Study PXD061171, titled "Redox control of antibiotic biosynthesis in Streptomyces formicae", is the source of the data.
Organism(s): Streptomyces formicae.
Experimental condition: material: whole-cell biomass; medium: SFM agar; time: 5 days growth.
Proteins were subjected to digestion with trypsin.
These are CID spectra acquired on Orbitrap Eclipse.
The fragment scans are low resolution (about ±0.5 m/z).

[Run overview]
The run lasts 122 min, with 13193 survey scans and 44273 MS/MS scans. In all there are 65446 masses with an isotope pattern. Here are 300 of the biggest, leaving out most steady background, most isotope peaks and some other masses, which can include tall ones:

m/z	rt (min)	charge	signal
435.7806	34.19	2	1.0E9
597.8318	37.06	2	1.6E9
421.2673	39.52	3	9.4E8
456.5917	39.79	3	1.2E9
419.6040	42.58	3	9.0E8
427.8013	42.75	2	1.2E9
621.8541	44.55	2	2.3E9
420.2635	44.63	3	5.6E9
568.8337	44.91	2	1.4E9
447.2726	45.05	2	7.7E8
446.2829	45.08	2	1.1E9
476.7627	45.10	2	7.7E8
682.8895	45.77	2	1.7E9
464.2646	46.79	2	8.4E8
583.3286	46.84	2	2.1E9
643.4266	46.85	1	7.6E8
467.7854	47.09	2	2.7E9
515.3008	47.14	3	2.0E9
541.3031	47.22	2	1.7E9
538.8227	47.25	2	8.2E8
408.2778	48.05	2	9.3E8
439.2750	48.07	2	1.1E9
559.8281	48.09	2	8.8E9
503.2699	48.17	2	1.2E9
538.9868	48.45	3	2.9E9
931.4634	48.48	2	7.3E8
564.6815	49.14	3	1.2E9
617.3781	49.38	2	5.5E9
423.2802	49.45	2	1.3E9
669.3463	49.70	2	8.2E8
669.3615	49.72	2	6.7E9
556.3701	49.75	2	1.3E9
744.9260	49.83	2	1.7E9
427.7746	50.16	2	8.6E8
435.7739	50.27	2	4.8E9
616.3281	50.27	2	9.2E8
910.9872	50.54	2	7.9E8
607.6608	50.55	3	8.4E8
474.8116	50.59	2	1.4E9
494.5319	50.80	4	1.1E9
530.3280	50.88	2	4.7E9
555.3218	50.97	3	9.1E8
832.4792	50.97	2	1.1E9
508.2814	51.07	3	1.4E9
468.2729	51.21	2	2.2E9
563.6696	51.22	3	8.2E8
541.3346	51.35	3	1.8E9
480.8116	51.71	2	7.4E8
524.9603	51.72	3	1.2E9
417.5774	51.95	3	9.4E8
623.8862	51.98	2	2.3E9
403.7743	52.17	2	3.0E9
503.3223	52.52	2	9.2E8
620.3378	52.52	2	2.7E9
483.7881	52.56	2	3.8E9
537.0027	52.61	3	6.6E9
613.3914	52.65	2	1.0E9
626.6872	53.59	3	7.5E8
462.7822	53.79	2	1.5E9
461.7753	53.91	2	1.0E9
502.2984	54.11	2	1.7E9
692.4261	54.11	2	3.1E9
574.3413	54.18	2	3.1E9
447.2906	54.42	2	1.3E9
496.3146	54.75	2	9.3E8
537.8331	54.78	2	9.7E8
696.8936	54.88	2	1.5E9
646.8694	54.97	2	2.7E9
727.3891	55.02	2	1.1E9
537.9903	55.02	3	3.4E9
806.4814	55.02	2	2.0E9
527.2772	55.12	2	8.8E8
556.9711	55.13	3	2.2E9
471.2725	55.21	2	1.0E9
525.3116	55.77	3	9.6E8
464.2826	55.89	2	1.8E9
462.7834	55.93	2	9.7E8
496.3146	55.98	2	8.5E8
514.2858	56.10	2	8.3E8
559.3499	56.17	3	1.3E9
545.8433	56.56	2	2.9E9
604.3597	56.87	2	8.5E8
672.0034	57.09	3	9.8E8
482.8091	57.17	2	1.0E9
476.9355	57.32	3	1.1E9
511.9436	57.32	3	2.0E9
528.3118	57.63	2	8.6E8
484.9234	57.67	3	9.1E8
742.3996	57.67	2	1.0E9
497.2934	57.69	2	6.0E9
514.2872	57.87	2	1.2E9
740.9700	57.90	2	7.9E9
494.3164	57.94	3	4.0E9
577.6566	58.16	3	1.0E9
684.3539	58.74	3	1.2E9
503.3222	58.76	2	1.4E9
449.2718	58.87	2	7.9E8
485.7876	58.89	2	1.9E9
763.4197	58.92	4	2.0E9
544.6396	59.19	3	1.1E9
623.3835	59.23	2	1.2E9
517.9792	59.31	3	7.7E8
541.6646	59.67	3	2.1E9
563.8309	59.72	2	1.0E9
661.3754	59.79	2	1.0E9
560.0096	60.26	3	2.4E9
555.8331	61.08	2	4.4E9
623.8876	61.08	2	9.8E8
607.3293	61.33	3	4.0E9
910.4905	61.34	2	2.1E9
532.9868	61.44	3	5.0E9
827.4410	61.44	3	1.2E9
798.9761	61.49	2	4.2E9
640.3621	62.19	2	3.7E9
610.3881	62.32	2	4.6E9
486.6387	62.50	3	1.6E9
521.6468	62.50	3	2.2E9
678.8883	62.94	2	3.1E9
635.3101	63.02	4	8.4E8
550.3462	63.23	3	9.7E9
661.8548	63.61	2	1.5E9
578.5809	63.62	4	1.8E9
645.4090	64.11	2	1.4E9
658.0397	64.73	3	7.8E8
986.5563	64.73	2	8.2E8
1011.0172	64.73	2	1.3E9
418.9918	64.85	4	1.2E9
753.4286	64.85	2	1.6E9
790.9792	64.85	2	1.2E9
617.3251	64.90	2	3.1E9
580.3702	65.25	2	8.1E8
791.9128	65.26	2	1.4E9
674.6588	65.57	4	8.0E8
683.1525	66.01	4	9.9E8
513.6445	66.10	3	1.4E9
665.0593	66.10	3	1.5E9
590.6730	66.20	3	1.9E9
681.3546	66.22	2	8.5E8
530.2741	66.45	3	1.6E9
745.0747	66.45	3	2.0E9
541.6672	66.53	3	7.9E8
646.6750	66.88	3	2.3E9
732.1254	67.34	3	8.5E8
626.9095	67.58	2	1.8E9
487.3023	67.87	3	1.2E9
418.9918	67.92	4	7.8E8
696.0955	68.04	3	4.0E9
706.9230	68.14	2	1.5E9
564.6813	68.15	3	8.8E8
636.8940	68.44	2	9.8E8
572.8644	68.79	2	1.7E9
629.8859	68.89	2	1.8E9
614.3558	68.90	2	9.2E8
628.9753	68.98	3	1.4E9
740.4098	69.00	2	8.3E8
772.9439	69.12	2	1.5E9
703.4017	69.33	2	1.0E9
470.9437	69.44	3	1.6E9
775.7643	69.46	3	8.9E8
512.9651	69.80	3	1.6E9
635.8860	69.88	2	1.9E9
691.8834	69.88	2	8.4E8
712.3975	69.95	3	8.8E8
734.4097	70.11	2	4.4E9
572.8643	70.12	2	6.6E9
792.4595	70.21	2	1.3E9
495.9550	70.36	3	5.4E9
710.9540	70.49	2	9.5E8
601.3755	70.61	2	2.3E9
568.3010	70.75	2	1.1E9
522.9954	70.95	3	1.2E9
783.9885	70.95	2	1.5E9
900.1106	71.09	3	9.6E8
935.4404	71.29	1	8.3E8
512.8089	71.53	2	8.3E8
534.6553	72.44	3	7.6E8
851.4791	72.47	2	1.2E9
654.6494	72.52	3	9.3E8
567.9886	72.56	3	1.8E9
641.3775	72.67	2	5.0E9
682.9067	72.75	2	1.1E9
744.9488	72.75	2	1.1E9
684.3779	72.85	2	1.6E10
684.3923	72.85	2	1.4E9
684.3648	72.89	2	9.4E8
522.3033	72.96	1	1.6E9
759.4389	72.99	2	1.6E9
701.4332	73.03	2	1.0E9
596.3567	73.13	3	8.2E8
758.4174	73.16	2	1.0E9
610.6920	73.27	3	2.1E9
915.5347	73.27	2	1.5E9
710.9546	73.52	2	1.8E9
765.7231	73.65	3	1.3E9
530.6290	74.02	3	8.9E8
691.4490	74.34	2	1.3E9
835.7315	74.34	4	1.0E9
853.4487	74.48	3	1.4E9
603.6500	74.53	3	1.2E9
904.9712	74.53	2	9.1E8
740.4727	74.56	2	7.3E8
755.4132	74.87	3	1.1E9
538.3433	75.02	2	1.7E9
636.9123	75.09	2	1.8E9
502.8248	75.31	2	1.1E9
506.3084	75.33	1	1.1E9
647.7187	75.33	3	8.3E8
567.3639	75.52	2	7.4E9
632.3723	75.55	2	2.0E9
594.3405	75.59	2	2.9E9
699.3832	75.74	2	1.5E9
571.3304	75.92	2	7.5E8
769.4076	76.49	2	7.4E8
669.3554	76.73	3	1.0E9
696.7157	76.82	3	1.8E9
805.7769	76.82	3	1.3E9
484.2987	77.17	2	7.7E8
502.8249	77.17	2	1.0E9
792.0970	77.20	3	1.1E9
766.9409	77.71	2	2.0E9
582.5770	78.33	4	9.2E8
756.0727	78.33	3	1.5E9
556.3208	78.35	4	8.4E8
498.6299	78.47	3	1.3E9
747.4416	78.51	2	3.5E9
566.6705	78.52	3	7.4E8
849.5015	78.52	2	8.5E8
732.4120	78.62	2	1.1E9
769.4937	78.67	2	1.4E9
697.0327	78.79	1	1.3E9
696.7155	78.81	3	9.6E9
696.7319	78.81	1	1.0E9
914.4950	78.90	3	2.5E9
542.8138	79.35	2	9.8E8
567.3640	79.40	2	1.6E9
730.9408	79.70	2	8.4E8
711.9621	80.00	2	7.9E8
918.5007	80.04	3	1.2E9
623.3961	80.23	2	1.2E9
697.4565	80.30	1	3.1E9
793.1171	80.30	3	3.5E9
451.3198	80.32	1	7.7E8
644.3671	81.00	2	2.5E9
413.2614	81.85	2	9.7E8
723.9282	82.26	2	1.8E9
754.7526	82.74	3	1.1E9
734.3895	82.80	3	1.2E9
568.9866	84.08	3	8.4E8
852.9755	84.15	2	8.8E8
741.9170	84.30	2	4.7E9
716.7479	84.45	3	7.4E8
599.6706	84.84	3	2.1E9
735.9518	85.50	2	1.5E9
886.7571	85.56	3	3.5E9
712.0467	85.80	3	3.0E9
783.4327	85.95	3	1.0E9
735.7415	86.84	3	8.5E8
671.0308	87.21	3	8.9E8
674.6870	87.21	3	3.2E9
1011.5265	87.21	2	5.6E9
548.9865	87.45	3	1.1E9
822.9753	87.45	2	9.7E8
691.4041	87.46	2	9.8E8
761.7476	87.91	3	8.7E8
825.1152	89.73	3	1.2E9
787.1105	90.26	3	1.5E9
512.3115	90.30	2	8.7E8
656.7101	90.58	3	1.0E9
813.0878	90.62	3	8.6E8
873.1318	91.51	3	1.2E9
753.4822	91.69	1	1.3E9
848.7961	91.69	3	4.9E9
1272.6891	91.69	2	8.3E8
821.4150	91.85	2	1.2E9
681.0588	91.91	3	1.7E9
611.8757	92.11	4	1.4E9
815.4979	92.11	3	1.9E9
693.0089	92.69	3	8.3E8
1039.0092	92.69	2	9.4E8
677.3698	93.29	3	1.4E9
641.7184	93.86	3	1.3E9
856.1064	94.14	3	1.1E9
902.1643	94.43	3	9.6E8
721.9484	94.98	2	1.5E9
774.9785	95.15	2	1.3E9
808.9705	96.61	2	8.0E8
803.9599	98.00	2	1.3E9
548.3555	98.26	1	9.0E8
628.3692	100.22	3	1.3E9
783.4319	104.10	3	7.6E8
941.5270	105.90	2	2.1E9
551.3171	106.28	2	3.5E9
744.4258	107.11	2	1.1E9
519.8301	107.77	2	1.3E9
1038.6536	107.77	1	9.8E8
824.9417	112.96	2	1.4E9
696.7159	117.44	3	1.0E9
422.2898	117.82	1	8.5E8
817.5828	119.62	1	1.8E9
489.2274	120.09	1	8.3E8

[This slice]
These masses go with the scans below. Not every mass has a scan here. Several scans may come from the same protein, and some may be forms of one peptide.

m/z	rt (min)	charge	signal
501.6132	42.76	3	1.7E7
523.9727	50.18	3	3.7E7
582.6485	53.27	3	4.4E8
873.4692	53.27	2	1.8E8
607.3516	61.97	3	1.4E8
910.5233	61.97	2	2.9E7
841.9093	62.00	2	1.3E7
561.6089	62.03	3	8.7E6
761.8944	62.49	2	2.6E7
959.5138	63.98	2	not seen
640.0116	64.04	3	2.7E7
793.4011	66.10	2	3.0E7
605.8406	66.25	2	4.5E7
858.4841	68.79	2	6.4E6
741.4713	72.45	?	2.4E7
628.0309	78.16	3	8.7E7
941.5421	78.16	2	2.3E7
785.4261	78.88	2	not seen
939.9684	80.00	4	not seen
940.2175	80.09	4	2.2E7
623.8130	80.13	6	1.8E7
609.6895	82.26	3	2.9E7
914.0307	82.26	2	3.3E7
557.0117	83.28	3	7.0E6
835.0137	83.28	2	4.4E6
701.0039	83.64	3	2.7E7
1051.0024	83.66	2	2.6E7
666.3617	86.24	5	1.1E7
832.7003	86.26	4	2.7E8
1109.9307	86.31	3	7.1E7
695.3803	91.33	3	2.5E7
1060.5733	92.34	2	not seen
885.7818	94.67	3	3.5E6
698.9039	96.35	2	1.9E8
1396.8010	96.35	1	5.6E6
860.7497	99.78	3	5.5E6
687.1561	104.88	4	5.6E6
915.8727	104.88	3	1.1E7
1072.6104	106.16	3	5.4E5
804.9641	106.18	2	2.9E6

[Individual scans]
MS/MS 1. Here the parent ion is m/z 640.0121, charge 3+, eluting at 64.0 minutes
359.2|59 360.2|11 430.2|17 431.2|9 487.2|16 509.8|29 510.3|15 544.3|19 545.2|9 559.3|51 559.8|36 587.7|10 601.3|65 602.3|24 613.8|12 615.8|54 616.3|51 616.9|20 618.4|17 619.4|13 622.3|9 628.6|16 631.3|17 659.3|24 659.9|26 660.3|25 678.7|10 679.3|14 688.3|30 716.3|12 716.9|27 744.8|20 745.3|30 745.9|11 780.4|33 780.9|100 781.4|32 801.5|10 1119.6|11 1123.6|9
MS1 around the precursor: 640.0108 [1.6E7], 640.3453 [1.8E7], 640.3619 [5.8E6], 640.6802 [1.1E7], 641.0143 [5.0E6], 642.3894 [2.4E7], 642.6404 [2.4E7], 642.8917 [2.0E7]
Rank 1: [+304.2071]-SPDVSVEVISGGGAPSR (0.90)
Marked peaks: 359.2 y3; 360.2 y3 isotope; 430.2 y4; 487.2 y5; 544.3 y6; 545.2 y6 isotope; 559.3 b8 2+; 601.3 y7; 602.3 y7 isotope; 615.8 b9 2+; 659.3 b10 2+; 688.3 y8; 716.9 b12 2+; 745.3 b13 2+; 780.9 b14 2+; 801.5 y9

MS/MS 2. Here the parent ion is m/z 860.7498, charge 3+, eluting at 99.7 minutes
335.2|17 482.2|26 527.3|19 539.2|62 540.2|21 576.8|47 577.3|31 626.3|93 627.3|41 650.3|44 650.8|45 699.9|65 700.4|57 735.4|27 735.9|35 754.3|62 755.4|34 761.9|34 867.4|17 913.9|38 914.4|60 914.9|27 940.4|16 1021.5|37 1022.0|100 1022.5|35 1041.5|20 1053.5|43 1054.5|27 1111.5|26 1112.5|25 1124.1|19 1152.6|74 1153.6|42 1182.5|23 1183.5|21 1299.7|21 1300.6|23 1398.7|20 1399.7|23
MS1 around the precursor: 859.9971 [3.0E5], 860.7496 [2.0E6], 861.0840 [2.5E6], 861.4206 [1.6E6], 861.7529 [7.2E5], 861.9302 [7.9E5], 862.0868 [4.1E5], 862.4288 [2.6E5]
Rank 1: [+304.2071]-YANDN[+0.9840]GIVFVADEIQSGFC[+57.0215]R (0.85) or [+304.2071]-YAN[+0.9840]DNGIVFVADEIQSGFC[+57.0215]R (0.10)
The peaks do not settle the modification site.
Marked peaks for the leading candidate: 335.2 y2; 482.2 y3; 527.3 b7 2+; 539.2 y4; 540.2 y4 isotope; 626.3 y5; 627.3 y5 isotope; 699.9 b10 2+; 735.4 b11 2+; 754.3 y6; 755.4 y6 isotope; 867.4 y7; 914.4 b14 2+; 940.4 b6; 1021.5 y18 2+ or b16 2+; 1041.5 b17-H2O 2+ or b17-NH3 2+; 1053.5 b7; 1054.5 b7 isotope; 1111.5 y9; 1152.6 b8; 1153.6 b8 isotope; 1182.5 y10; 1183.5 y10 isotope; 1299.7 b9; 1398.7 b10

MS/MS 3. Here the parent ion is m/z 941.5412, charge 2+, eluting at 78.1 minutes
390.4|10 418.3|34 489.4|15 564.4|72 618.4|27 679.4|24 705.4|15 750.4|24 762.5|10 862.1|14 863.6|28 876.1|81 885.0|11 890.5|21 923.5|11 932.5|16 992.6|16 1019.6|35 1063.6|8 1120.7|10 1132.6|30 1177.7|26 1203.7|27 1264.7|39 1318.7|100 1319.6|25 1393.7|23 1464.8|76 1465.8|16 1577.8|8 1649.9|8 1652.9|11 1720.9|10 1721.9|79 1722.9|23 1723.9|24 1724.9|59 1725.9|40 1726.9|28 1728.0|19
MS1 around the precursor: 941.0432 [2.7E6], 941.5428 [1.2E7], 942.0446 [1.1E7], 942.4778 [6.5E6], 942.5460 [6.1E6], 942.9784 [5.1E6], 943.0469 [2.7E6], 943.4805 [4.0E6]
Rank 1: [+304.2071]-IAESGGAELADK[+304.2071]L (0.99)
Marked peaks: 390.4 a1; 418.3 b1; 489.4 b2; 564.4 y2; 618.4 b3; 679.4 y3; 705.4 b4; 750.4 y4; 762.5 b5; 863.6 y5; 876.1 b12 2+; 890.5 b7; 932.5 precursor-H2O 2+; 992.6 y6; 1019.6 b8; 1063.6 y7; 1120.7 y8; 1132.6 b9; 1177.7 y9; 1203.7 b10; 1264.7 y10; 1318.7 b11; 1319.6 b11 isotope; 1393.7 y11; 1464.8 y12; 1465.8 y12 isotope

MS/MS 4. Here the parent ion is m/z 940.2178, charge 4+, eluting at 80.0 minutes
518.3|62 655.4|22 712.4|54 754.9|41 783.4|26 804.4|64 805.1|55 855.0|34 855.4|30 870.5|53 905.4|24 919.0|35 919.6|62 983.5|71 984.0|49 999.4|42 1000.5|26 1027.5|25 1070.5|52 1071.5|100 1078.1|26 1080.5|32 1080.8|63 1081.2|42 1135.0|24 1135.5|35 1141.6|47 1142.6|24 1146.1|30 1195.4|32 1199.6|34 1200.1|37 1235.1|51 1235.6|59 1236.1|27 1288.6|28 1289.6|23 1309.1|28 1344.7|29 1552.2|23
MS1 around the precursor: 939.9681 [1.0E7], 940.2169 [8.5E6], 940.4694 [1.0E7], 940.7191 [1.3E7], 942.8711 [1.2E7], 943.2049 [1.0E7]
Rank 1: [+304.2071]-EVPVTRPYFDVTQESTDEAFAAESAGHPVFR as its M+1 isotope (0.65) or [+304.2071]-EVPVTRPYFDVTQ[+0.9840]ESTDEAFAAESAGHPVFR (0.30)
Deamidation and a 13C precursor both add about 1 Da.
Marked peaks for the leading candidate: 518.3 y4; 655.4 y5; 712.4 y6; 754.9 b10 2+; 783.4 y7; 804.4 b11 2+; 855.0 b12 2+; 870.5 y8; 919.0 b13 2+; 983.5 b14 2+; 999.4 y9; 1000.5 y9 isotope; 1027.5 b15 2+; 1070.5 y10; 1080.8 b27 3+; 1135.5 b17 2+; 1141.6 y11; 1142.6 y11 isotope; 1146.1 b29 3+; 1199.6 b18 2+; 1235.6 b19 2+; 1288.6 y12; 1289.6 y12 isotope; 1309.1 b20 2+; 1552.2 b26 2+

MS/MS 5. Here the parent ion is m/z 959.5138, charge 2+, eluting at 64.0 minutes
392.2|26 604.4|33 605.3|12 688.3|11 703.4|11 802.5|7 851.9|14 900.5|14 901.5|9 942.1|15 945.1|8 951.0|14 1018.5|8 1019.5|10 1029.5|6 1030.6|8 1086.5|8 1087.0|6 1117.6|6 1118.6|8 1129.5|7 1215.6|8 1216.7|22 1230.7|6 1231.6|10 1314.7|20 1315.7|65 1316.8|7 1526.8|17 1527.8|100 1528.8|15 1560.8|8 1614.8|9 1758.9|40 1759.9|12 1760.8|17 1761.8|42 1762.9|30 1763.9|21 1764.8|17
Rank 1: [+304.2071]-SPDVSVEVISGGGAPSR (0.90)
Marked peaks: 392.2 b1; 604.4 b3; 605.3 b3 isotope; 688.3 y8; 703.4 b4; 900.5 y10; 901.5 y10 isotope; 1018.5 b7; 1029.5 y11; 1117.6 b8; 1215.6 y13; 1230.7 b9; 1314.7 y14; 1526.8 y16

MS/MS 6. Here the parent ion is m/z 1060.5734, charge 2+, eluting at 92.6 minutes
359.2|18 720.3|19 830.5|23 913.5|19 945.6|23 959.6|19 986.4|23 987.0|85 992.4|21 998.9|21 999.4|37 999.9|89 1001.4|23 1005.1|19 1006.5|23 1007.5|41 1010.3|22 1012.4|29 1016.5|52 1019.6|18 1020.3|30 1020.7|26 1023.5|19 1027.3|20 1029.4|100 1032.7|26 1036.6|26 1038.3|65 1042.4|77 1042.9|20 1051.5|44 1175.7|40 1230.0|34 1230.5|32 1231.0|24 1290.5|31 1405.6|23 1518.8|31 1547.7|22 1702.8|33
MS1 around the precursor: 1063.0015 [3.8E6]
Rank 1: [+304.2071]-IAILDETDSGLDVDALR (0.99)
Marked peaks: 359.2 y3; 830.5 b5; 945.6 y9; 959.6 b6; 1032.7 a7; 1051.5 precursor-H2O 2+; 1175.7 b8; 1290.5 y12; 1405.6 y13; 1518.8 y14; 1547.7 b12; 1702.8 y16

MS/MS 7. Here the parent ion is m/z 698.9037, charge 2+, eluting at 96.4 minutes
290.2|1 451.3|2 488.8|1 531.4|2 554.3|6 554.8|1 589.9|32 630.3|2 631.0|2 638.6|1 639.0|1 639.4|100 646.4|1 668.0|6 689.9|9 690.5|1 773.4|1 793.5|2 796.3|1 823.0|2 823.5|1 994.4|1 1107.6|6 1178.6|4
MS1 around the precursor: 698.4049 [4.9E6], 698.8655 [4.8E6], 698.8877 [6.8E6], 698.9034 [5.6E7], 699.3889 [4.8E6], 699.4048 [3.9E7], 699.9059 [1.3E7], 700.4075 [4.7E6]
Rank 1: [+304.2071]-LIDFGSGIAVT (0.90)
Marked peaks: 290.2 y3; 531.4 b2; 646.4 b3; 689.9 precursor-H2O 2+; 793.5 b4; 1107.6 b8; 1178.6 b9

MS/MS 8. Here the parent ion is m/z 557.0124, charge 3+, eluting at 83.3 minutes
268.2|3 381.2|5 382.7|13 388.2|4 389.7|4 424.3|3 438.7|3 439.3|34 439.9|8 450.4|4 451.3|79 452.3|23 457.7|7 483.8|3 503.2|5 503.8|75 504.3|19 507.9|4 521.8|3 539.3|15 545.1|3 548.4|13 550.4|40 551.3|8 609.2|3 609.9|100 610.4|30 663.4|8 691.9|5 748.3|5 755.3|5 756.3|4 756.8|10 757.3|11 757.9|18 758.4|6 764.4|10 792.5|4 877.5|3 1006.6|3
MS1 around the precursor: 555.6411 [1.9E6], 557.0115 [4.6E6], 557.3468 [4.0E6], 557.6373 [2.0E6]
Rank 1: [+304.2071]-GAM[+15.9949]IAIELVK[+304.2071] (0.99)
Marked peaks: 382.7 b5 2+; 439.3 b6 2+; 451.3 y1; 452.3 y1 isotope; 503.8 b7 2+; 550.4 y2; 551.3 y2 isotope; 609.9 b9 2+; 663.4 y3; 764.4 b5; 792.5 y4; 877.5 b6; 1006.6 b7

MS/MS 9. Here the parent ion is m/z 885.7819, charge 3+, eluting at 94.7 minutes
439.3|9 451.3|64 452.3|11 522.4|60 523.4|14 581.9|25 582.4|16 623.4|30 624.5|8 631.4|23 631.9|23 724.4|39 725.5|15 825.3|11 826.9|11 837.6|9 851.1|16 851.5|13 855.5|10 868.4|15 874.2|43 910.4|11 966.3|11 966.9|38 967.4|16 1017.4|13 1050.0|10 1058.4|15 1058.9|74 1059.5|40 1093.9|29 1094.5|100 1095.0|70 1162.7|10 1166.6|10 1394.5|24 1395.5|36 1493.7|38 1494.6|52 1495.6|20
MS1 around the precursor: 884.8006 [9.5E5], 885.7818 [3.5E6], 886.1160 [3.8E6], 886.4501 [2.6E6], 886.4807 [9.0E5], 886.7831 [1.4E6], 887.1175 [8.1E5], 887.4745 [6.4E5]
Rank 1: TGQWFAC[+57.0215]EDEGIVPDLITTAK[+304.2071] (0.90)
Marked peaks: 451.3 y1; 452.3 y1 isotope; 522.4 y2; 523.4 y2 isotope; 581.9 y8 2+; 623.4 y3; 624.5 y3 isotope; 631.4 y9 2+; 724.4 y4; 725.5 y4 isotope; 837.6 y5; 910.4 b16 2+; 966.9 b17 2+; 1017.4 b18 2+; 1058.4 b19-H2O 2+; 1093.9 b20-H2O 2+; 1162.7 y8; 1394.5 b12; 1493.7 b13

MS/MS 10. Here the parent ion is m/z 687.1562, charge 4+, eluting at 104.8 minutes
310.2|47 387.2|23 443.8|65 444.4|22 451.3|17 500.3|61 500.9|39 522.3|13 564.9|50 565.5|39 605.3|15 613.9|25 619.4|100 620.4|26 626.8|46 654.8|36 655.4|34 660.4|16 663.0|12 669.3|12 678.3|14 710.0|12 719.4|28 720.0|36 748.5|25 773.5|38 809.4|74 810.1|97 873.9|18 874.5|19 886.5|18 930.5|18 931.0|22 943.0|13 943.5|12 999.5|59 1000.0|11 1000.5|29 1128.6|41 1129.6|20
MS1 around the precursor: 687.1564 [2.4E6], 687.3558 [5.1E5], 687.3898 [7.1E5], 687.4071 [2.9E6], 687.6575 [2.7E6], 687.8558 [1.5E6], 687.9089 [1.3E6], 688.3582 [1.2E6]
Rank 1: [+304.2071]-NVAAIIIEPVLGEGGFIEPAK[+304.2071] (0.99)
Marked peaks: 310.2 y3 2+; 387.2 b5 2+; 451.3 y1; 500.3 b2-H2O or b7 2+; 522.3 y2; 619.4 y3; 620.4 y3 isotope; 654.8 y10 2+; 660.4 b4; 663.0 b10 2+; 719.4 b11 2+; 748.5 y4; 773.5 b5; 809.4 y13 2+; 873.9 y14 2+; 886.5 b6; 931.0 y15 2+; 943.0 b16 2+; 1000.0 b17 2+; 1128.6 b8; 1129.6 b8 isotope

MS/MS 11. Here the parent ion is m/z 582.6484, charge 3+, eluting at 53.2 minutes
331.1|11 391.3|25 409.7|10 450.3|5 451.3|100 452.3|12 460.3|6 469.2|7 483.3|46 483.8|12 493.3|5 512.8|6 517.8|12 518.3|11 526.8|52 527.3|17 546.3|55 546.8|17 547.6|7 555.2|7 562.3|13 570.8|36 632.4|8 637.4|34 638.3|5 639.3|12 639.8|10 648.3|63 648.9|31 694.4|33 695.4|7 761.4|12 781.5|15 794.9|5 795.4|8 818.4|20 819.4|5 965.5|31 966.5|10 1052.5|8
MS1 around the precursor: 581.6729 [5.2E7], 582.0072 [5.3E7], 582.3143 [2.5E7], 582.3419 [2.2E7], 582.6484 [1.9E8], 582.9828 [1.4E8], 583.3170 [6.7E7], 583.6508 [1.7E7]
Rank 1: [+304.2071]-NVNEGFSGGEK[+304.2071] (0.99)
Marked peaks: 391.3 a1 or y5 2+; 409.7 b5 2+; 451.3 y1; 452.3 y1 isotope; 483.3 b6 2+; 493.3 y7 2+; 517.8 b7-H2O 2+; 518.3 b2; 526.8 b7 2+; 546.3 b8-H2O 2+; 555.2 b8 2+; 562.3 y2-H2O; 632.4 b3; 637.4 y3; 638.3 y3 isotope; 639.3 b10-H2O 2+; 648.3 b10 2+; 694.4 y4; 695.4 y4 isotope; 761.4 b4; 781.5 y5; 818.4 b5; 819.4 b5 isotope; 965.5 b6; 966.5 b6 isotope; 1052.5 b7

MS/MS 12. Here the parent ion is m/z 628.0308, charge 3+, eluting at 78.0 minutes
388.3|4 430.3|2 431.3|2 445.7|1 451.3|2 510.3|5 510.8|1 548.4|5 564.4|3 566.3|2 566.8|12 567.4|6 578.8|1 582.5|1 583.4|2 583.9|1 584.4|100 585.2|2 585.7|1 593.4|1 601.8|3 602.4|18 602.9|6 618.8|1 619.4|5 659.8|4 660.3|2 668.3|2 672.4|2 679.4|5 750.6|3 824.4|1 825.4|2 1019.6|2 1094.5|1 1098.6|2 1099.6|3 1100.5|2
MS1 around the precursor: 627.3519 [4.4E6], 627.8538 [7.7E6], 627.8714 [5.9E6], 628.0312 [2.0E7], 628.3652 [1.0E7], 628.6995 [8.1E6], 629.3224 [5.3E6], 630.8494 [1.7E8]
Same neutral mass as scan 3, in a different charge state and at about the same time. The peaks in common include scan 3's b8, y2, y3 and y4.
Rank 1: [+304.2071]-IAESGGAELADK[+304.2071]L (0.90)
Marked peaks: 510.3 b8 2+; 564.4 y2; 566.8 b9 2+; 584.4 b12 3+; 602.4 b10 2+; 679.4 y3; 750.6 y4; 1019.6 b8

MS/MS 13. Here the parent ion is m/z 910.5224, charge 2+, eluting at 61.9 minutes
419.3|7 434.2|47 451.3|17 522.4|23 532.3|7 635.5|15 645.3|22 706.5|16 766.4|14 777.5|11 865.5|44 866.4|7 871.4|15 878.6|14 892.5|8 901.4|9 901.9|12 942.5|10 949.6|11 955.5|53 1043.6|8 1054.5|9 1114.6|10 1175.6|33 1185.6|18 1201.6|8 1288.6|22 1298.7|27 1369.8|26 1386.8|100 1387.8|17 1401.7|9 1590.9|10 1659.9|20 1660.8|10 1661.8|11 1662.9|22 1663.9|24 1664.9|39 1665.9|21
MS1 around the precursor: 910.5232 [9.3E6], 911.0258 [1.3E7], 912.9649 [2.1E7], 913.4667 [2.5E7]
Rank 1: [+304.2071]-EPNPEATAALAK[+304.2071] (0.99)
Marked peaks: 434.2 b1; 451.3 y1; 522.4 y2; 635.5 y3; 645.3 b3; 706.5 y4; 777.5 y5; 871.4 b5; 878.6 y6; 901.4 precursor-H2O 2+; 942.5 b6; 949.6 y7; 1043.6 b7; 1114.6 b8; 1175.6 y9; 1185.6 b9; 1298.7 b10; 1369.8 b11; 1386.8 y11; 1387.8 y11 isotope

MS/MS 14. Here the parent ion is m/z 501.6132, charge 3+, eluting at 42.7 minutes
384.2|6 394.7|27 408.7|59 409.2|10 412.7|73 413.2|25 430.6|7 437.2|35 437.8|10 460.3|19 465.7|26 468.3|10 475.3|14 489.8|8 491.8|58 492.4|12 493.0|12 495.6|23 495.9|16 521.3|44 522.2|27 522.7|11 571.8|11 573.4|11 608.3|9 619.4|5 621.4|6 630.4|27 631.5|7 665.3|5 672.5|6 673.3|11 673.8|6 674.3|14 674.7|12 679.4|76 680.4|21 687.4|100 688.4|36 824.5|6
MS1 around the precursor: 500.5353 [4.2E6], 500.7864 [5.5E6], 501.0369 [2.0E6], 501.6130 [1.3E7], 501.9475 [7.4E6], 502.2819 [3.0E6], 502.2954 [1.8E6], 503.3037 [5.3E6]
Rank 1: [+304.2071]-TDSAHGGLVVSR (0.99)
Marked peaks: 408.7 b5 2+; 412.7 y8 2+; 437.2 b6 2+; 460.3 y4; 465.7 b7 2+; 491.8 y10 2+; 495.6 precursor-H2O 3+; 521.3 b2; 522.7 b8 2+; 571.8 b9 2+; 573.4 y5; 608.3 b3; 621.4 b10 2+; 630.4 y6; 631.5 y6 isotope; 679.4 b4; 680.4 b4 isotope; 687.4 y7; 688.4 y7 isotope; 824.5 y8

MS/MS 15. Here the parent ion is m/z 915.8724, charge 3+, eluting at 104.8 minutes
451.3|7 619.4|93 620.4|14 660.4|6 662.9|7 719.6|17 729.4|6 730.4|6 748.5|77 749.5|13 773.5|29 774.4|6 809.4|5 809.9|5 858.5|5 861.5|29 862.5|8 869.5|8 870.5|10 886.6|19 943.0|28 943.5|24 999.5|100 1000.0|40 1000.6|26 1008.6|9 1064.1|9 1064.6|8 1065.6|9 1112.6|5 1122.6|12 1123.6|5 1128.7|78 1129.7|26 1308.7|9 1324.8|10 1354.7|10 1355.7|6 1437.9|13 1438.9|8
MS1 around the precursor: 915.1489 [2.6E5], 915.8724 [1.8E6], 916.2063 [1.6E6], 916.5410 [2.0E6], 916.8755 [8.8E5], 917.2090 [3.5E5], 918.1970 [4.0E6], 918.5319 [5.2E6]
Same neutral mass as scan 10, in a different charge state and at about the same time. Recurring here: that scan's b10 2+, b11 2+, b16 2+, b17 2+, y1, y3, y4 and y13 2+.
Rank 1: [+304.2071]-NVAAIIIEPVLGEGGFIEPAK[+304.2071] (0.99)
Marked peaks: 451.3 y1; 619.4 y3; 620.4 y3 isotope; 660.4 b4; 662.9 b10 2+; 719.6 b11 2+; 730.4 y4-H2O; 748.5 y4; 749.5 y4 isotope; 773.5 b5; 774.4 b5 isotope; 809.4 y13 2+; 858.5 a6; 861.5 y5; 862.5 y5 isotope; 886.6 b6; 943.0 b16 2+; 999.5 b17 2+; 1008.6 y6; 1064.1 b18 2+; 1065.6 y7; 1112.6 b19 2+; 1122.6 y8; 1123.6 y8 isotope; 1128.7 b8; 1129.7 b8 isotope; 1308.7 y10; 1324.8 b10; 1437.9 b11; 1438.9 b11 isotope

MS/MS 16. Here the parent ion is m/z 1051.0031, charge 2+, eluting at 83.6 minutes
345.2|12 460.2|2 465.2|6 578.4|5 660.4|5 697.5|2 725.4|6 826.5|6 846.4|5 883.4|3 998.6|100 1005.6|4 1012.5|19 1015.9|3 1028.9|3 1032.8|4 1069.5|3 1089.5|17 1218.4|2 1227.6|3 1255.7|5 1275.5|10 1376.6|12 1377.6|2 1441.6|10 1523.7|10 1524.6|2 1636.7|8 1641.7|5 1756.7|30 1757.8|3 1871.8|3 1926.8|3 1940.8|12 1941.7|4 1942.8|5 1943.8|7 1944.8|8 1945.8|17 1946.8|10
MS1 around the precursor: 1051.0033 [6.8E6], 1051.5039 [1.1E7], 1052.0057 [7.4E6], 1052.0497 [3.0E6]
Rank 1: [+304.2071]-C[+57.0215]LFTGEGWGEAEDGLR (0.99)
Marked peaks: 345.2 y3; 460.2 y4; 465.2 b1; 578.4 b2; 660.4 y6; 697.5 a3; 725.4 b3; 826.5 b4; 846.4 y8; 883.4 b5; 1012.5 b6; 1069.5 b7; 1089.5 y10; 1218.4 y11; 1227.6 a8; 1255.7 b8; 1275.5 y12; 1376.6 y13; 1377.6 y13 isotope; 1441.6 b10; 1523.7 y14; 1524.6 y14 isotope; 1636.7 y15; 1641.7 b12; 1756.7 b13; 1757.8 b13 isotope; 1926.8 b15

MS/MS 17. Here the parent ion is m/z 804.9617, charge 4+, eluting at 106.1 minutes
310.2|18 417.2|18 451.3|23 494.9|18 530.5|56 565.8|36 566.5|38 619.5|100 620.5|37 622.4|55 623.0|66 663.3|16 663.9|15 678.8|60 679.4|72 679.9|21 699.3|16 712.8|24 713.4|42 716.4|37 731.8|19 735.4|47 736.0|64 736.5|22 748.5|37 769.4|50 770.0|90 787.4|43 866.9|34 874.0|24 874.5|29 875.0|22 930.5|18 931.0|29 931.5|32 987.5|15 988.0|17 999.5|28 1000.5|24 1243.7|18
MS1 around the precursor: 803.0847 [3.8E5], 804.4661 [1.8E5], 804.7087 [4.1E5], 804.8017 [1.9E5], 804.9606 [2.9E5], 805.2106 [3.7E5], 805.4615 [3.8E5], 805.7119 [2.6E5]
Rank 1: [+304.2071]-QVGADNVAAIIIEPVLGEGGFIEPAK[+304.2071] as its M+1 isotope (0.60) or another sequence or form (0.40)
Marked peaks: 310.2 y3 2+; 451.3 y1; 494.9 b7 2+; 619.5 y3; 620.5 y3 isotope; 748.5 y4; 874.5 y14 2+; 931.0 y15 2+; 987.5 y16 2+; 1243.7 b10

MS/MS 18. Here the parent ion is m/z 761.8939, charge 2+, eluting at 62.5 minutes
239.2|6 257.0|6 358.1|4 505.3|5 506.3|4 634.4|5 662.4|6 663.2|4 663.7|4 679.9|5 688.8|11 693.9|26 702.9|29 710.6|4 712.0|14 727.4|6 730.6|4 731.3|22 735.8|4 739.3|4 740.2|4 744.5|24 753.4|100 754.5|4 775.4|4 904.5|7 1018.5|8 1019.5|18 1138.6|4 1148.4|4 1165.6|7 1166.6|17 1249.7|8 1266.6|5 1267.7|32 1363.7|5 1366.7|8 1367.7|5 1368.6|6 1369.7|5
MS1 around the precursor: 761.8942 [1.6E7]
Rank 1: [+304.2071]-ASAQLQDFTHT (0.99)
Marked peaks: 239.2 y2-H2O; 257.0 y2; 358.1 y3; 505.3 y4; 634.4 a4; 662.4 b4; 731.3 y6-NH3; 775.4 b5; 1018.5 b7; 1165.6 b8; 1249.7 b9-NH3; 1266.6 b9

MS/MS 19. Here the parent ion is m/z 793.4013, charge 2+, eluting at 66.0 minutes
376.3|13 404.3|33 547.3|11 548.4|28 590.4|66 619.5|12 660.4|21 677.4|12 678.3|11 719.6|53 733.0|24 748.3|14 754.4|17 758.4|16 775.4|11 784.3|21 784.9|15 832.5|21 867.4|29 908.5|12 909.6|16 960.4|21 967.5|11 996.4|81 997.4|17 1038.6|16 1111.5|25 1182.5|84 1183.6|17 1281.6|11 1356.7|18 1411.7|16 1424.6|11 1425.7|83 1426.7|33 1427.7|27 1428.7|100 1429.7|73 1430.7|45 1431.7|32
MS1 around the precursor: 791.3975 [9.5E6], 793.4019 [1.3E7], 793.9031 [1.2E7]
Relative to scan 2, this peptide measures about 994.44 Da lighter. The peaks in common include that scan's y6, y7, y9 and y10. Moved by the same mass: scan 2's b10 to 404.3 (b1 here).
Rank 1: [+304.2071]-VADEIQSGFC[+57.0215]R (0.99)
Marked peaks: 376.3 a1; 404.3 b1; 547.3 y9-H2O 2+; 590.4 b3; 719.6 b4; 754.4 y6; 784.3 precursor-H2O 2+; 832.5 b5; 867.4 y7; 960.4 b6; 996.4 y8; 997.4 y8 isotope; 1111.5 y9; 1182.5 y10; 1183.6 y10 isotope; 1411.7 b10

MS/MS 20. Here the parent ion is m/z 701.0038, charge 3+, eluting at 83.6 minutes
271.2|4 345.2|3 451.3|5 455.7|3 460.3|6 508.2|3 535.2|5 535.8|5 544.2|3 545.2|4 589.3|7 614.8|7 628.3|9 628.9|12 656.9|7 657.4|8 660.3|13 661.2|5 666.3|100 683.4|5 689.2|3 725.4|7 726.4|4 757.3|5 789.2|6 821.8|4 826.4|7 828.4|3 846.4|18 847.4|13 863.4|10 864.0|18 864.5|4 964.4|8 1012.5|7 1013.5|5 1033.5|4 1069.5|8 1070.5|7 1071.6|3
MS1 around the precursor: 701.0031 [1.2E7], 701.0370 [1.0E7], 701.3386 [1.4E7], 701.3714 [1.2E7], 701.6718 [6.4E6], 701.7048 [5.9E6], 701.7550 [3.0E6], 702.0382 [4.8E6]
The same neutral mass as scan 16, at another charge and at about the same time. Shared peaks include that scan's b3, b4, b6, b7, y3, y4, y6 and y8.
Rank 1: [+304.2071]-C[+57.0215]LFTGEGWGEAEDGLR (0.99)
Marked peaks: 271.2 y2-NH3; 345.2 y3; 460.3 y4; 545.2 y10 2+; 589.3 y5; 628.3 b8 2+; 656.9 b9 2+; 660.3 y6; 661.2 y6 isotope; 725.4 b3; 726.4 b3 isotope; 789.2 y7; 826.4 b4; 828.4 y8-H2O; 846.4 y8; 847.4 y8 isotope; 964.4 b15 2+; 1012.5 b6; 1013.5 b6 isotope; 1069.5 b7

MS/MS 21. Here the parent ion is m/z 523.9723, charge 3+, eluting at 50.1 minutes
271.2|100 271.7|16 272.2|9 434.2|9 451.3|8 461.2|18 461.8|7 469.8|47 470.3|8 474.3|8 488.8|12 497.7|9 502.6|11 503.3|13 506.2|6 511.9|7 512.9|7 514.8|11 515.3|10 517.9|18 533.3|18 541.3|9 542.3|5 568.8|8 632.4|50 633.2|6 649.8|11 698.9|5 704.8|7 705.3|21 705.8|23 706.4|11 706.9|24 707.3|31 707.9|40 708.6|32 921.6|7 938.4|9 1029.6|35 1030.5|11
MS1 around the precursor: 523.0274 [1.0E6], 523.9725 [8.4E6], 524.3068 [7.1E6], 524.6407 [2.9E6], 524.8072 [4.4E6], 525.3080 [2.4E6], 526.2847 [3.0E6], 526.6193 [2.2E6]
Rank 1: [+304.2071]-EVVPGQDIRPR (0.99)
Marked peaks: 271.2 y4 2+; 272.2 y2; 434.2 b1; 461.2 y8-NH3 2+ or y8-H2O 2+; 469.8 y8 2+; 506.2 b7-H2O 2+; 515.3 b7 2+ or b2-H2O; 517.9 precursor-H2O 3+; 533.3 b2; 541.3 y4; 568.8 y10 2+; 632.4 b3; 633.2 b3 isotope; 649.8 b9 2+; 938.4 y8; 1029.6 b7; 1030.5 b7 isotope

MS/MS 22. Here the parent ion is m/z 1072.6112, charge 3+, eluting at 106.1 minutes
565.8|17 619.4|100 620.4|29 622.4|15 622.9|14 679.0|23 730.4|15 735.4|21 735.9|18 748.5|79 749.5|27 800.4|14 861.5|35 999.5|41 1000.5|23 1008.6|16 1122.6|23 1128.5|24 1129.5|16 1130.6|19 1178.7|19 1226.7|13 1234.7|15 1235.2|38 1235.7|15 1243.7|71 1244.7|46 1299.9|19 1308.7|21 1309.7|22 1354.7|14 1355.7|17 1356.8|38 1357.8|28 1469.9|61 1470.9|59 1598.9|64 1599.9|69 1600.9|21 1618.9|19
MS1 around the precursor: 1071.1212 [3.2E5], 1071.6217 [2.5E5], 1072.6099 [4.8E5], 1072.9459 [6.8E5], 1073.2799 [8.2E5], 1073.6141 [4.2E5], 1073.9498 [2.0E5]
Relative to scan 10, the neutral mass is about 470.22 Da heavier. The peaks in common include scan 10's y3 and y4. Shifted by that mass, divided by the ion's charge: scan 10's b4 to 1130.6 (b9 here), b5 to 1243.7 (b10 here), b5 2+ to 622.4 (b10 2+ here), b6 to 1356.8 (b11 here), b8 to 1598.9 (b13 here).
Rank 1: [+304.2071]-QVGADNVAAIIIEPVLGEGGFIEPAK[+304.2071] (0.90)
Marked peaks: 565.8 b9 2+; 619.4 y3; 620.4 y3 isotope; 622.4 b10 2+; 679.0 b11 2+; 730.4 y4-H2O; 735.4 b12 2+; 748.5 y4; 749.5 y4 isotope; 800.4 b13 2+ or y13-H2O 2+; 861.5 y5; 1008.6 y6; 1122.6 y8; 1130.6 b9; 1226.7 b10-NH3; 1235.2 b22 2+; 1243.7 b10; 1244.7 b10 isotope; 1308.7 y10; 1309.7 y10 isotope; 1356.8 b11; 1357.8 b11 isotope; 1469.9 b12; 1470.9 b12 isotope; 1598.9 b13

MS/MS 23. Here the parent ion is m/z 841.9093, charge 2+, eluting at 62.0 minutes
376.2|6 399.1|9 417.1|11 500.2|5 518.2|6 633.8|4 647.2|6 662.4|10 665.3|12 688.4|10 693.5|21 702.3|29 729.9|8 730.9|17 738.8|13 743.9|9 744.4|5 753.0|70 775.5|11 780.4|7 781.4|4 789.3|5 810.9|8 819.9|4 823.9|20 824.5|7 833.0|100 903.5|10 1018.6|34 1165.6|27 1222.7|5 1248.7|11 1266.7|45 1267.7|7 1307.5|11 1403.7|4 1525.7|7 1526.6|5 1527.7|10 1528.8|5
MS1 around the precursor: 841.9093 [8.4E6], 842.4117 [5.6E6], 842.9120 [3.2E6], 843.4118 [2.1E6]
Compared with scan 18, the neutral mass is about 160.03 Da heavier. Recurring here: scan 18's b4, b5, b7, b8 and b9. Shifted by that mass: scan 18's y2 to 417.1 (y3 here), y3 to 518.2 (y4 here), y4 to 665.3 (y5 here).
Rank 1: [+304.2071]-ASAQLQDFTHTC[+57.0215] (0.99)
Marked peaks: 376.2 b1; 399.1 y3-H2O; 417.1 y3; 500.2 y4-H2O; 518.2 y4; 647.2 y5-H2O; 662.4 b4; 665.3 y5; 693.5 b10-H2O 2+; 702.3 b10 2+; 743.9 b11-H2O 2+; 753.0 b11 2+; 775.5 b5; 780.4 y6; 781.4 y6 isotope; 833.0 precursor-H2O 2+; 903.5 b6; 1018.6 b7; 1165.6 b8; 1248.7 b9-H2O; 1266.7 b9; 1267.7 b9 isotope; 1307.5 y11; 1403.7 b10

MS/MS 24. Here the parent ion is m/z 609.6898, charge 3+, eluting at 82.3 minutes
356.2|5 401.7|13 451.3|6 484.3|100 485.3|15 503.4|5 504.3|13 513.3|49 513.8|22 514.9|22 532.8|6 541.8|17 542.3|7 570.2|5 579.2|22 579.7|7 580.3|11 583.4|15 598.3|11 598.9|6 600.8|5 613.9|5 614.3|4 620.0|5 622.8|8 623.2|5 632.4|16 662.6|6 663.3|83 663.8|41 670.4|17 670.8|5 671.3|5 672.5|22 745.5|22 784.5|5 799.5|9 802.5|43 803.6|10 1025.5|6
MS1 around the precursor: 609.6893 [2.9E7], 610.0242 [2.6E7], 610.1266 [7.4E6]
Rank 1: [+304.2071]-VVELGPEESVPVLR (0.99)
Marked peaks: 484.3 y4; 485.3 y4 isotope; 503.4 b2; 504.3 y9-H2O 2+; 513.3 y9 2+; 514.9 b7 2+; 532.8 y10-H2O 2+; 541.8 y10 2+; 579.2 b8 2+; 583.4 y5; 598.3 y11 2+; 613.9 b9-H2O 2+; 622.8 b9 2+; 632.4 b3; 663.8 b10-H2O 2+; 670.4 y6; 672.5 b10 2+; 745.5 b4; 784.5 b5-H2O; 799.5 y7; 802.5 b5; 803.6 b5 isotope; 1025.5 y9

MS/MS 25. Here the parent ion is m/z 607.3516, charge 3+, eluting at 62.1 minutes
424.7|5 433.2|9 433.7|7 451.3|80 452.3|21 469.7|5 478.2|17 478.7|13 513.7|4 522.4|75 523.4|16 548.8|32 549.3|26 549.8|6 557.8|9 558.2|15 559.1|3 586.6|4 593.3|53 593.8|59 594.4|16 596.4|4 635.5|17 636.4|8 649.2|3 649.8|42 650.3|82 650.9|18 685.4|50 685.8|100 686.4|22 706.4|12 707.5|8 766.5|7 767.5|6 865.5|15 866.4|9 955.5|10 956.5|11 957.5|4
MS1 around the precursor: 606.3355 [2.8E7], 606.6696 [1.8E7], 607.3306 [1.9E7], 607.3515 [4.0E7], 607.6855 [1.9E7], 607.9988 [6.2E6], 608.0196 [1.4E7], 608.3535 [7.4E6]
The same neutral mass as scan 13, in a different charge state and at about the same time. Recurring here: scan 13's y1, y2, y3 and y4.
Rank 1: [+304.2071]-EPNPEATAALAK[+304.2071] (0.90)
Marked peaks: 451.3 y1; 452.3 y1 isotope; 522.4 y2; 523.4 y2 isotope; 548.8 b8-H2O 2+; 558.2 b8 2+; 593.8 b9 2+; 635.5 y3; 636.4 y3 isotope; 650.3 b10 2+; 685.8 b11 2+; 706.4 y4

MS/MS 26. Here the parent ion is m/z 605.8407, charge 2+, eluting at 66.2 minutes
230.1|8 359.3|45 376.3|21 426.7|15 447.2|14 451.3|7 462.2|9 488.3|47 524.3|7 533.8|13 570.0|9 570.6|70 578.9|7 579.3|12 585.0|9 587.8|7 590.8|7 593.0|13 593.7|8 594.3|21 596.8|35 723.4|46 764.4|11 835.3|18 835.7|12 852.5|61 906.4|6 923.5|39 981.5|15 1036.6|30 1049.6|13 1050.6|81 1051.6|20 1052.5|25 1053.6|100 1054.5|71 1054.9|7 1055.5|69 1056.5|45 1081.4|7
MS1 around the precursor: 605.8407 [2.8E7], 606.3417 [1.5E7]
Rank 1: [+304.2071]-AAFEEALR (0.99)
Marked peaks: 359.3 y3; 376.3 b1; 447.2 b2; 488.3 y4; 594.3 b3; 596.8 precursor-H2O 2+; 723.4 b4; 764.4 y6; 835.3 y7; 852.5 b5; 906.4 b6-NH3; 923.5 b6; 1036.6 b7

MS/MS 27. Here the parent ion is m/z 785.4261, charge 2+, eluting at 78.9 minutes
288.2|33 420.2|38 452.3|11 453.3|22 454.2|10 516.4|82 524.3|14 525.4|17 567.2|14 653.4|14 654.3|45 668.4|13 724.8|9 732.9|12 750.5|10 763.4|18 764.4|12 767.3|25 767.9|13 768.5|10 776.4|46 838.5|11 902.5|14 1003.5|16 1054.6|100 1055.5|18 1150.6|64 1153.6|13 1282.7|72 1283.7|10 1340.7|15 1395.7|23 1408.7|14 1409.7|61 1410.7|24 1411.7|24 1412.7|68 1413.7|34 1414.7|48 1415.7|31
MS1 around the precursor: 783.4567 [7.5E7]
Rank 1: [+304.2071]-DFTGLTDVELR (0.99)
Marked peaks: 288.2 y2; 420.2 b1; 516.4 y4; 567.2 b2; 668.4 b3; 776.4 precursor-H2O 2+; 838.5 b5; 902.5 y8; 1003.5 y9; 1054.6 b7; 1055.5 b7 isotope; 1150.6 y10; 1153.6 b8; 1282.7 b9; 1283.7 b9 isotope; 1395.7 b10

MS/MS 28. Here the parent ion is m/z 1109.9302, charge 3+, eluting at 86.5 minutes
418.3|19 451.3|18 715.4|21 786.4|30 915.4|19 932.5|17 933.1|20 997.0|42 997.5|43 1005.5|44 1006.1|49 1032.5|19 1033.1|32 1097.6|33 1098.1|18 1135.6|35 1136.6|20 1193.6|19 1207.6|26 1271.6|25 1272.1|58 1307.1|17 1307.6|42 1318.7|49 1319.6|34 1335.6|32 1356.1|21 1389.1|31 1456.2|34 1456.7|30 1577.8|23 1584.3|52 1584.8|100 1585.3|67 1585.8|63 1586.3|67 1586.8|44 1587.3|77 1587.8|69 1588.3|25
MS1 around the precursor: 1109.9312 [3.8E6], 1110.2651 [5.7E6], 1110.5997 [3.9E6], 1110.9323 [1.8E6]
Rank 1: [+304.2071]-IAESGGAELADK[+304.2071]LEAEGYEAYTK[+304.2071] (0.99)
Marked peaks: 418.3 b1; 451.3 y1; 715.4 y3; 786.4 y4; 915.4 y5; 932.5 b13 2+; 997.5 b14 2+; 1005.5 y12 2+; 1032.5 b15 2+; 1097.6 b16 2+; 1135.6 y7; 1136.6 y7 isotope; 1207.6 b18 2+; 1272.1 b19 2+; 1307.6 b20 2+; 1318.7 b11; 1319.6 b11 isotope; 1335.6 y9; 1356.1 y20 2+; 1389.1 b21 2+; 1456.2 y22 2+; 1577.8 y11

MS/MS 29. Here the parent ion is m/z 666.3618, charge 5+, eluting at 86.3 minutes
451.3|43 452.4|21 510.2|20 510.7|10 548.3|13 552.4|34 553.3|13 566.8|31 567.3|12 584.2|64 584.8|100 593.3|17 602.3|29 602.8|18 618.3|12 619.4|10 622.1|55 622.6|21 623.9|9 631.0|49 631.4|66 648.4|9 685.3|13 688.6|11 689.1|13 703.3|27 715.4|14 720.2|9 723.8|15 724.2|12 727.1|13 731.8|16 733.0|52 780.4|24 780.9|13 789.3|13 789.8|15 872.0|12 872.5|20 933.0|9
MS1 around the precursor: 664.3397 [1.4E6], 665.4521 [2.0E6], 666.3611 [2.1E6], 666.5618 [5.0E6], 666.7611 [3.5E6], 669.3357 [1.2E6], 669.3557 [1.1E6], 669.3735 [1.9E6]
Rank 1: [+304.2071]-IAESGGAELADK[+304.2071]LEAEGYEAYTK[+304.2071] (0.90)
Marked peaks: 451.3 y1; 552.4 y2; 553.3 y2 isotope; 618.3 b3; 715.4 y3; 733.0 y14 3+ or y10 2+; 789.3 y11 2+; 872.5 b7-H2O

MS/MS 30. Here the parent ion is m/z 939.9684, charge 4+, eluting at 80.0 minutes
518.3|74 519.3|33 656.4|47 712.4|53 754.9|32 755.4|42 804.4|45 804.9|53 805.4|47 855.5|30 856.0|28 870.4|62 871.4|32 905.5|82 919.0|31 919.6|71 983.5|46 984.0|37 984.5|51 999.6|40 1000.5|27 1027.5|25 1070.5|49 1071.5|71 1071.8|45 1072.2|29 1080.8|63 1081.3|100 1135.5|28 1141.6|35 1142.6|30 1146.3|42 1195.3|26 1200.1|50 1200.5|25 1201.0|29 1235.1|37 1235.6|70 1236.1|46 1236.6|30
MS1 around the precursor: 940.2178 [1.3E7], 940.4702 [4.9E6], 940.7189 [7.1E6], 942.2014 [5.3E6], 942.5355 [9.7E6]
Rank 1: [+304.2071]-EVPVTRPYFDVTQESTDEAFAAESAGHPVFR (0.99)
Marked peaks: 518.3 y4; 519.3 y4 isotope; 712.4 y6; 754.9 b10 2+; 804.4 b11 2+; 855.5 b12 2+; 870.4 y8; 871.4 y8 isotope; 919.0 b13 2+; 983.5 b14 2+; 999.6 y9; 1000.5 y9 isotope; 1027.5 b15 2+; 1070.5 y10; 1080.8 b27 3+; 1135.5 b17 2+; 1141.6 y11; 1142.6 y11 isotope; 1195.3 b30 3+; 1200.1 b18 2+; 1235.6 b19 2+

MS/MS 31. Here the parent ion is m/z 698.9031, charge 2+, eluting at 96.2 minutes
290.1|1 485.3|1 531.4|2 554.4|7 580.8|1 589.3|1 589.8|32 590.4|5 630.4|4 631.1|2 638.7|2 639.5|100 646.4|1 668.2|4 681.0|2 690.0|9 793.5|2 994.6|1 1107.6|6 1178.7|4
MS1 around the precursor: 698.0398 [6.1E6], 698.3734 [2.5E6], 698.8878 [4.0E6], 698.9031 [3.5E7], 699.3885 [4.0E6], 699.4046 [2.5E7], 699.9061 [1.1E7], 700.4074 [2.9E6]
Same precursor as scan 7 and at about the same time. The peaks in common include that scan's b2, b3, b4, b8, b9 and y3.
Rank 1: [+304.2071]-LIDFGSGIAVT (0.90)
Marked peaks: 290.1 y3; 531.4 b2; 646.4 b3; 690.0 precursor-H2O 2+; 793.5 b4; 994.6 b7; 1107.6 b8; 1178.7 b9

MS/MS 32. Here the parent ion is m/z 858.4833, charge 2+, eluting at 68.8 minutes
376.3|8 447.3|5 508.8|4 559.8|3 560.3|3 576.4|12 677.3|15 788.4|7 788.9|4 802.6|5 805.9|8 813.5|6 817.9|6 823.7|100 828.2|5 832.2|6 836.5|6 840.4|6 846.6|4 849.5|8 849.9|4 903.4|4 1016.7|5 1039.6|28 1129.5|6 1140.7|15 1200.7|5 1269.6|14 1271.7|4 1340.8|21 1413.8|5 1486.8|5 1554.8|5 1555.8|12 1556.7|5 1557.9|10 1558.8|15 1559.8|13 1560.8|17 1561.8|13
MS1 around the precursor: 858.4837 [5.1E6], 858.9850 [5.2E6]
Rank 1: [+304.2071]-AAETPELLAAAQAR (0.99)
Marked peaks: 376.3 b1; 447.3 b2; 576.4 b3; 677.3 b4; 813.5 y8; 849.5 precursor-H2O 2+; 903.4 b6; 1016.7 b7; 1039.6 y10; 1129.5 b8; 1140.7 y11; 1200.7 b9; 1269.6 y12; 1271.7 b10; 1340.8 y13

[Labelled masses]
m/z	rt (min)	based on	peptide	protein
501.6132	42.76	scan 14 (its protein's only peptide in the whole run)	[+304.2071]-TDSAHGGLVVSR	GCN5-related N-acetyltransferase (A0A291QLM1) (rests on one peptide)
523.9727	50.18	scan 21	[+304.2071]-EVVPGQDIRPR	Molybdopterin molybdenumtransferase (A0A291QBZ6)
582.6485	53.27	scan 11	[+304.2071]-NVNEGFSGGEK[+304.2071]	Iron-sulfur cluster assembly ATPase protein SufC (A0A291Q538)
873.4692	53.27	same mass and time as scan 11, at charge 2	[+304.2071]-NVNEGFSGGEK[+304.2071]	Iron-sulfur cluster assembly ATPase protein SufC (A0A291Q538)
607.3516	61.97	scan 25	[+304.2071]-EPNPEATAALAK[+304.2071]	4-aminobutyrate aminotransferase (A0A291QGL1)
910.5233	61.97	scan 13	[+304.2071]-EPNPEATAALAK[+304.2071]	4-aminobutyrate aminotransferase (A0A291QGL1)
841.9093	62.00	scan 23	[+304.2071]-ASAQLQDFTHTC[+57.0215]	4-aminobutyrate aminotransferase (A0A291QGL1)
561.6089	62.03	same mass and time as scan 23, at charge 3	[+304.2071]-ASAQLQDFTHTC[+57.0215]	4-aminobutyrate aminotransferase (A0A291QGL1)
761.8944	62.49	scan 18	[+304.2071]-ASAQLQDFTHT	4-aminobutyrate aminotransferase (A0A291QGL1)
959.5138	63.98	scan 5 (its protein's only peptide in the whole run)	[+304.2071]-SPDVSVEVISGGGAPSR	Alanine-rich protein (A0A291QCV3) (rests on one peptide)
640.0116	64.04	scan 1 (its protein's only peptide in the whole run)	[+304.2071]-SPDVSVEVISGGGAPSR	Alanine-rich protein (A0A291QCV3) (rests on one peptide)
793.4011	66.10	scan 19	[+304.2071]-VADEIQSGFC[+57.0215]R	4-aminobutyrate aminotransferase (A0A291QGL1)
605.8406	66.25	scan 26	[+304.2071]-AAFEEALR	Signal transduction response regulator / Tetratricopeptide repeat-containing protein (A0A291QB55)
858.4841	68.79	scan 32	[+304.2071]-AAETPELLAAAQAR	Signal transduction response regulator / Tetratricopeptide repeat-containing protein (A0A291QB55)
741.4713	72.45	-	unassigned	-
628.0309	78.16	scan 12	[+304.2071]-IAESGGAELADK[+304.2071]L	Iron-sulfur cluster assembly ATPase protein SufC (A0A291Q538)
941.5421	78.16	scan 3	[+304.2071]-IAESGGAELADK[+304.2071]L	Iron-sulfur cluster assembly ATPase protein SufC (A0A291Q538)
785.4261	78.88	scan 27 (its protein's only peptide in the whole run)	[+304.2071]-DFTGLTDVELR	Putative rRNA methylase (A0A291Q4D1) (rests on one peptide)
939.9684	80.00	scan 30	[+304.2071]-EVPVTRPYFDVTQESTDEAFAAESAGHPVFR	Nitroreductase family deazaflavin-dependent oxidoreductase (A0A291QKW9)
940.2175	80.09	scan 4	[+304.2071]-EVPVTRPYFDVTQESTDEAFAAESAGHPVFR as its M+1 isotope (uncertain)	Nitroreductase family deazaflavin-dependent oxidoreductase (A0A291QKW9)
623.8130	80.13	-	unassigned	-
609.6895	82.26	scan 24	[+304.2071]-VVELGPEESVPVLR	Nitroreductase family deazaflavin-dependent oxidoreductase (A0A291QKW9)
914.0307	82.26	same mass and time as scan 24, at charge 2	[+304.2071]-VVELGPEESVPVLR	Nitroreductase family deazaflavin-dependent oxidoreductase (A0A291QKW9)
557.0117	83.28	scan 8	[+304.2071]-GAM[+15.9949]IAIELVK[+304.2071]	4-aminobutyrate aminotransferase (A0A291QGL1)
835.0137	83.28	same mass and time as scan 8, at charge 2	[+304.2071]-GAM[+15.9949]IAIELVK[+304.2071]	4-aminobutyrate aminotransferase (A0A291QGL1)
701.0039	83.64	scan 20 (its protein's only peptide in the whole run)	[+304.2071]-C[+57.0215]LFTGEGWGEAEDGLR	Uncharacterized protein (A0A291QI72) (rests on one peptide)
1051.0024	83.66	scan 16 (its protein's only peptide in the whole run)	[+304.2071]-C[+57.0215]LFTGEGWGEAEDGLR	Uncharacterized protein (A0A291QI72) (rests on one peptide)
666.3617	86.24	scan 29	[+304.2071]-IAESGGAELADK[+304.2071]LEAEGYEAYTK[+304.2071]	Iron-sulfur cluster assembly ATPase protein SufC (A0A291Q538)
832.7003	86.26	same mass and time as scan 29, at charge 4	[+304.2071]-IAESGGAELADK[+304.2071]LEAEGYEAYTK[+304.2071]	Iron-sulfur cluster assembly ATPase protein SufC (A0A291Q538)
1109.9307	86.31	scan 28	[+304.2071]-IAESGGAELADK[+304.2071]LEAEGYEAYTK[+304.2071]	Iron-sulfur cluster assembly ATPase protein SufC (A0A291Q538)
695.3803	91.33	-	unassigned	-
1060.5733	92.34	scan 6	[+304.2071]-IAILDETDSGLDVDALR	Iron-sulfur cluster assembly ATPase protein SufC (A0A291Q538)
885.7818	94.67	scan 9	TGQWFAC[+57.0215]EDEGIVPDLITTAK[+304.2071]	4-aminobutyrate aminotransferase (A0A291QGL1)
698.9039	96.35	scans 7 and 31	[+304.2071]-LIDFGSGIAVT	4-aminobutyrate aminotransferase (A0A291QGL1)
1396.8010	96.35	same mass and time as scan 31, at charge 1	[+304.2071]-LIDFGSGIAVT	4-aminobutyrate aminotransferase (A0A291QGL1)
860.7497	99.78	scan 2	[+304.2071]-YANDN[+0.9840]GIVFVADEIQSGFC[+57.0215]R (site uncertain)	4-aminobutyrate aminotransferase (A0A291QGL1)
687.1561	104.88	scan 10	[+304.2071]-NVAAIIIEPVLGEGGFIEPAK[+304.2071]	4-aminobutyrate aminotransferase (A0A291QGL1)
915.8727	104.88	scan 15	[+304.2071]-NVAAIIIEPVLGEGGFIEPAK[+304.2071]	4-aminobutyrate aminotransferase (A0A291QGL1)
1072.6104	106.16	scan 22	[+304.2071]-QVGADNVAAIIIEPVLGEGGFIEPAK[+304.2071]	4-aminobutyrate aminotransferase (A0A291QGL1)
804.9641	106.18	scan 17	[+304.2071]-QVGADNVAAIIIEPVLGEGGFIEPAK[+304.2071] as its M+1 isotope (uncertain)	4-aminobutyrate aminotransferase (A0A291QGL1), if the peptide is right

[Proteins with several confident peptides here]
- Scans 2, 7, 8, 9, 10, 13, 15, 18, 19, 22, 23, 25 and 31: 10 peptides of 4-aminobutyrate aminotransferase (KY5_5831c, A0A291QGL1). These scans cover residues 58-68, 81-92, 214-239, 248-288, 372-381 and 387-398 of its 444 residues. Scan 17 may belong here too.
- Scans 3, 6, 11, 12, 28 and 29: 4 peptides of Iron-sulfur cluster assembly ATPase protein SufC (KY5_1843c, A0A291Q538). These scans cover residues 143-153, 168-184 and 227-249 of its 254 residues.
- Scans 4, 24 and 30: 2 peptides of Nitroreductase family deazaflavin-dependent oxidoreductase (KY5_7323, A0A291QKW9). These scans cover residues 92-105 and 110-140 of its 145 residues.
- Scans 26 and 32: 2 peptides of Signal transduction response regulator / Tetratricopeptide repeat-containing protein (KY5_3854c, A0A291QB55). These scans cover residues 644-657 and 905-912 of its 1133 residues.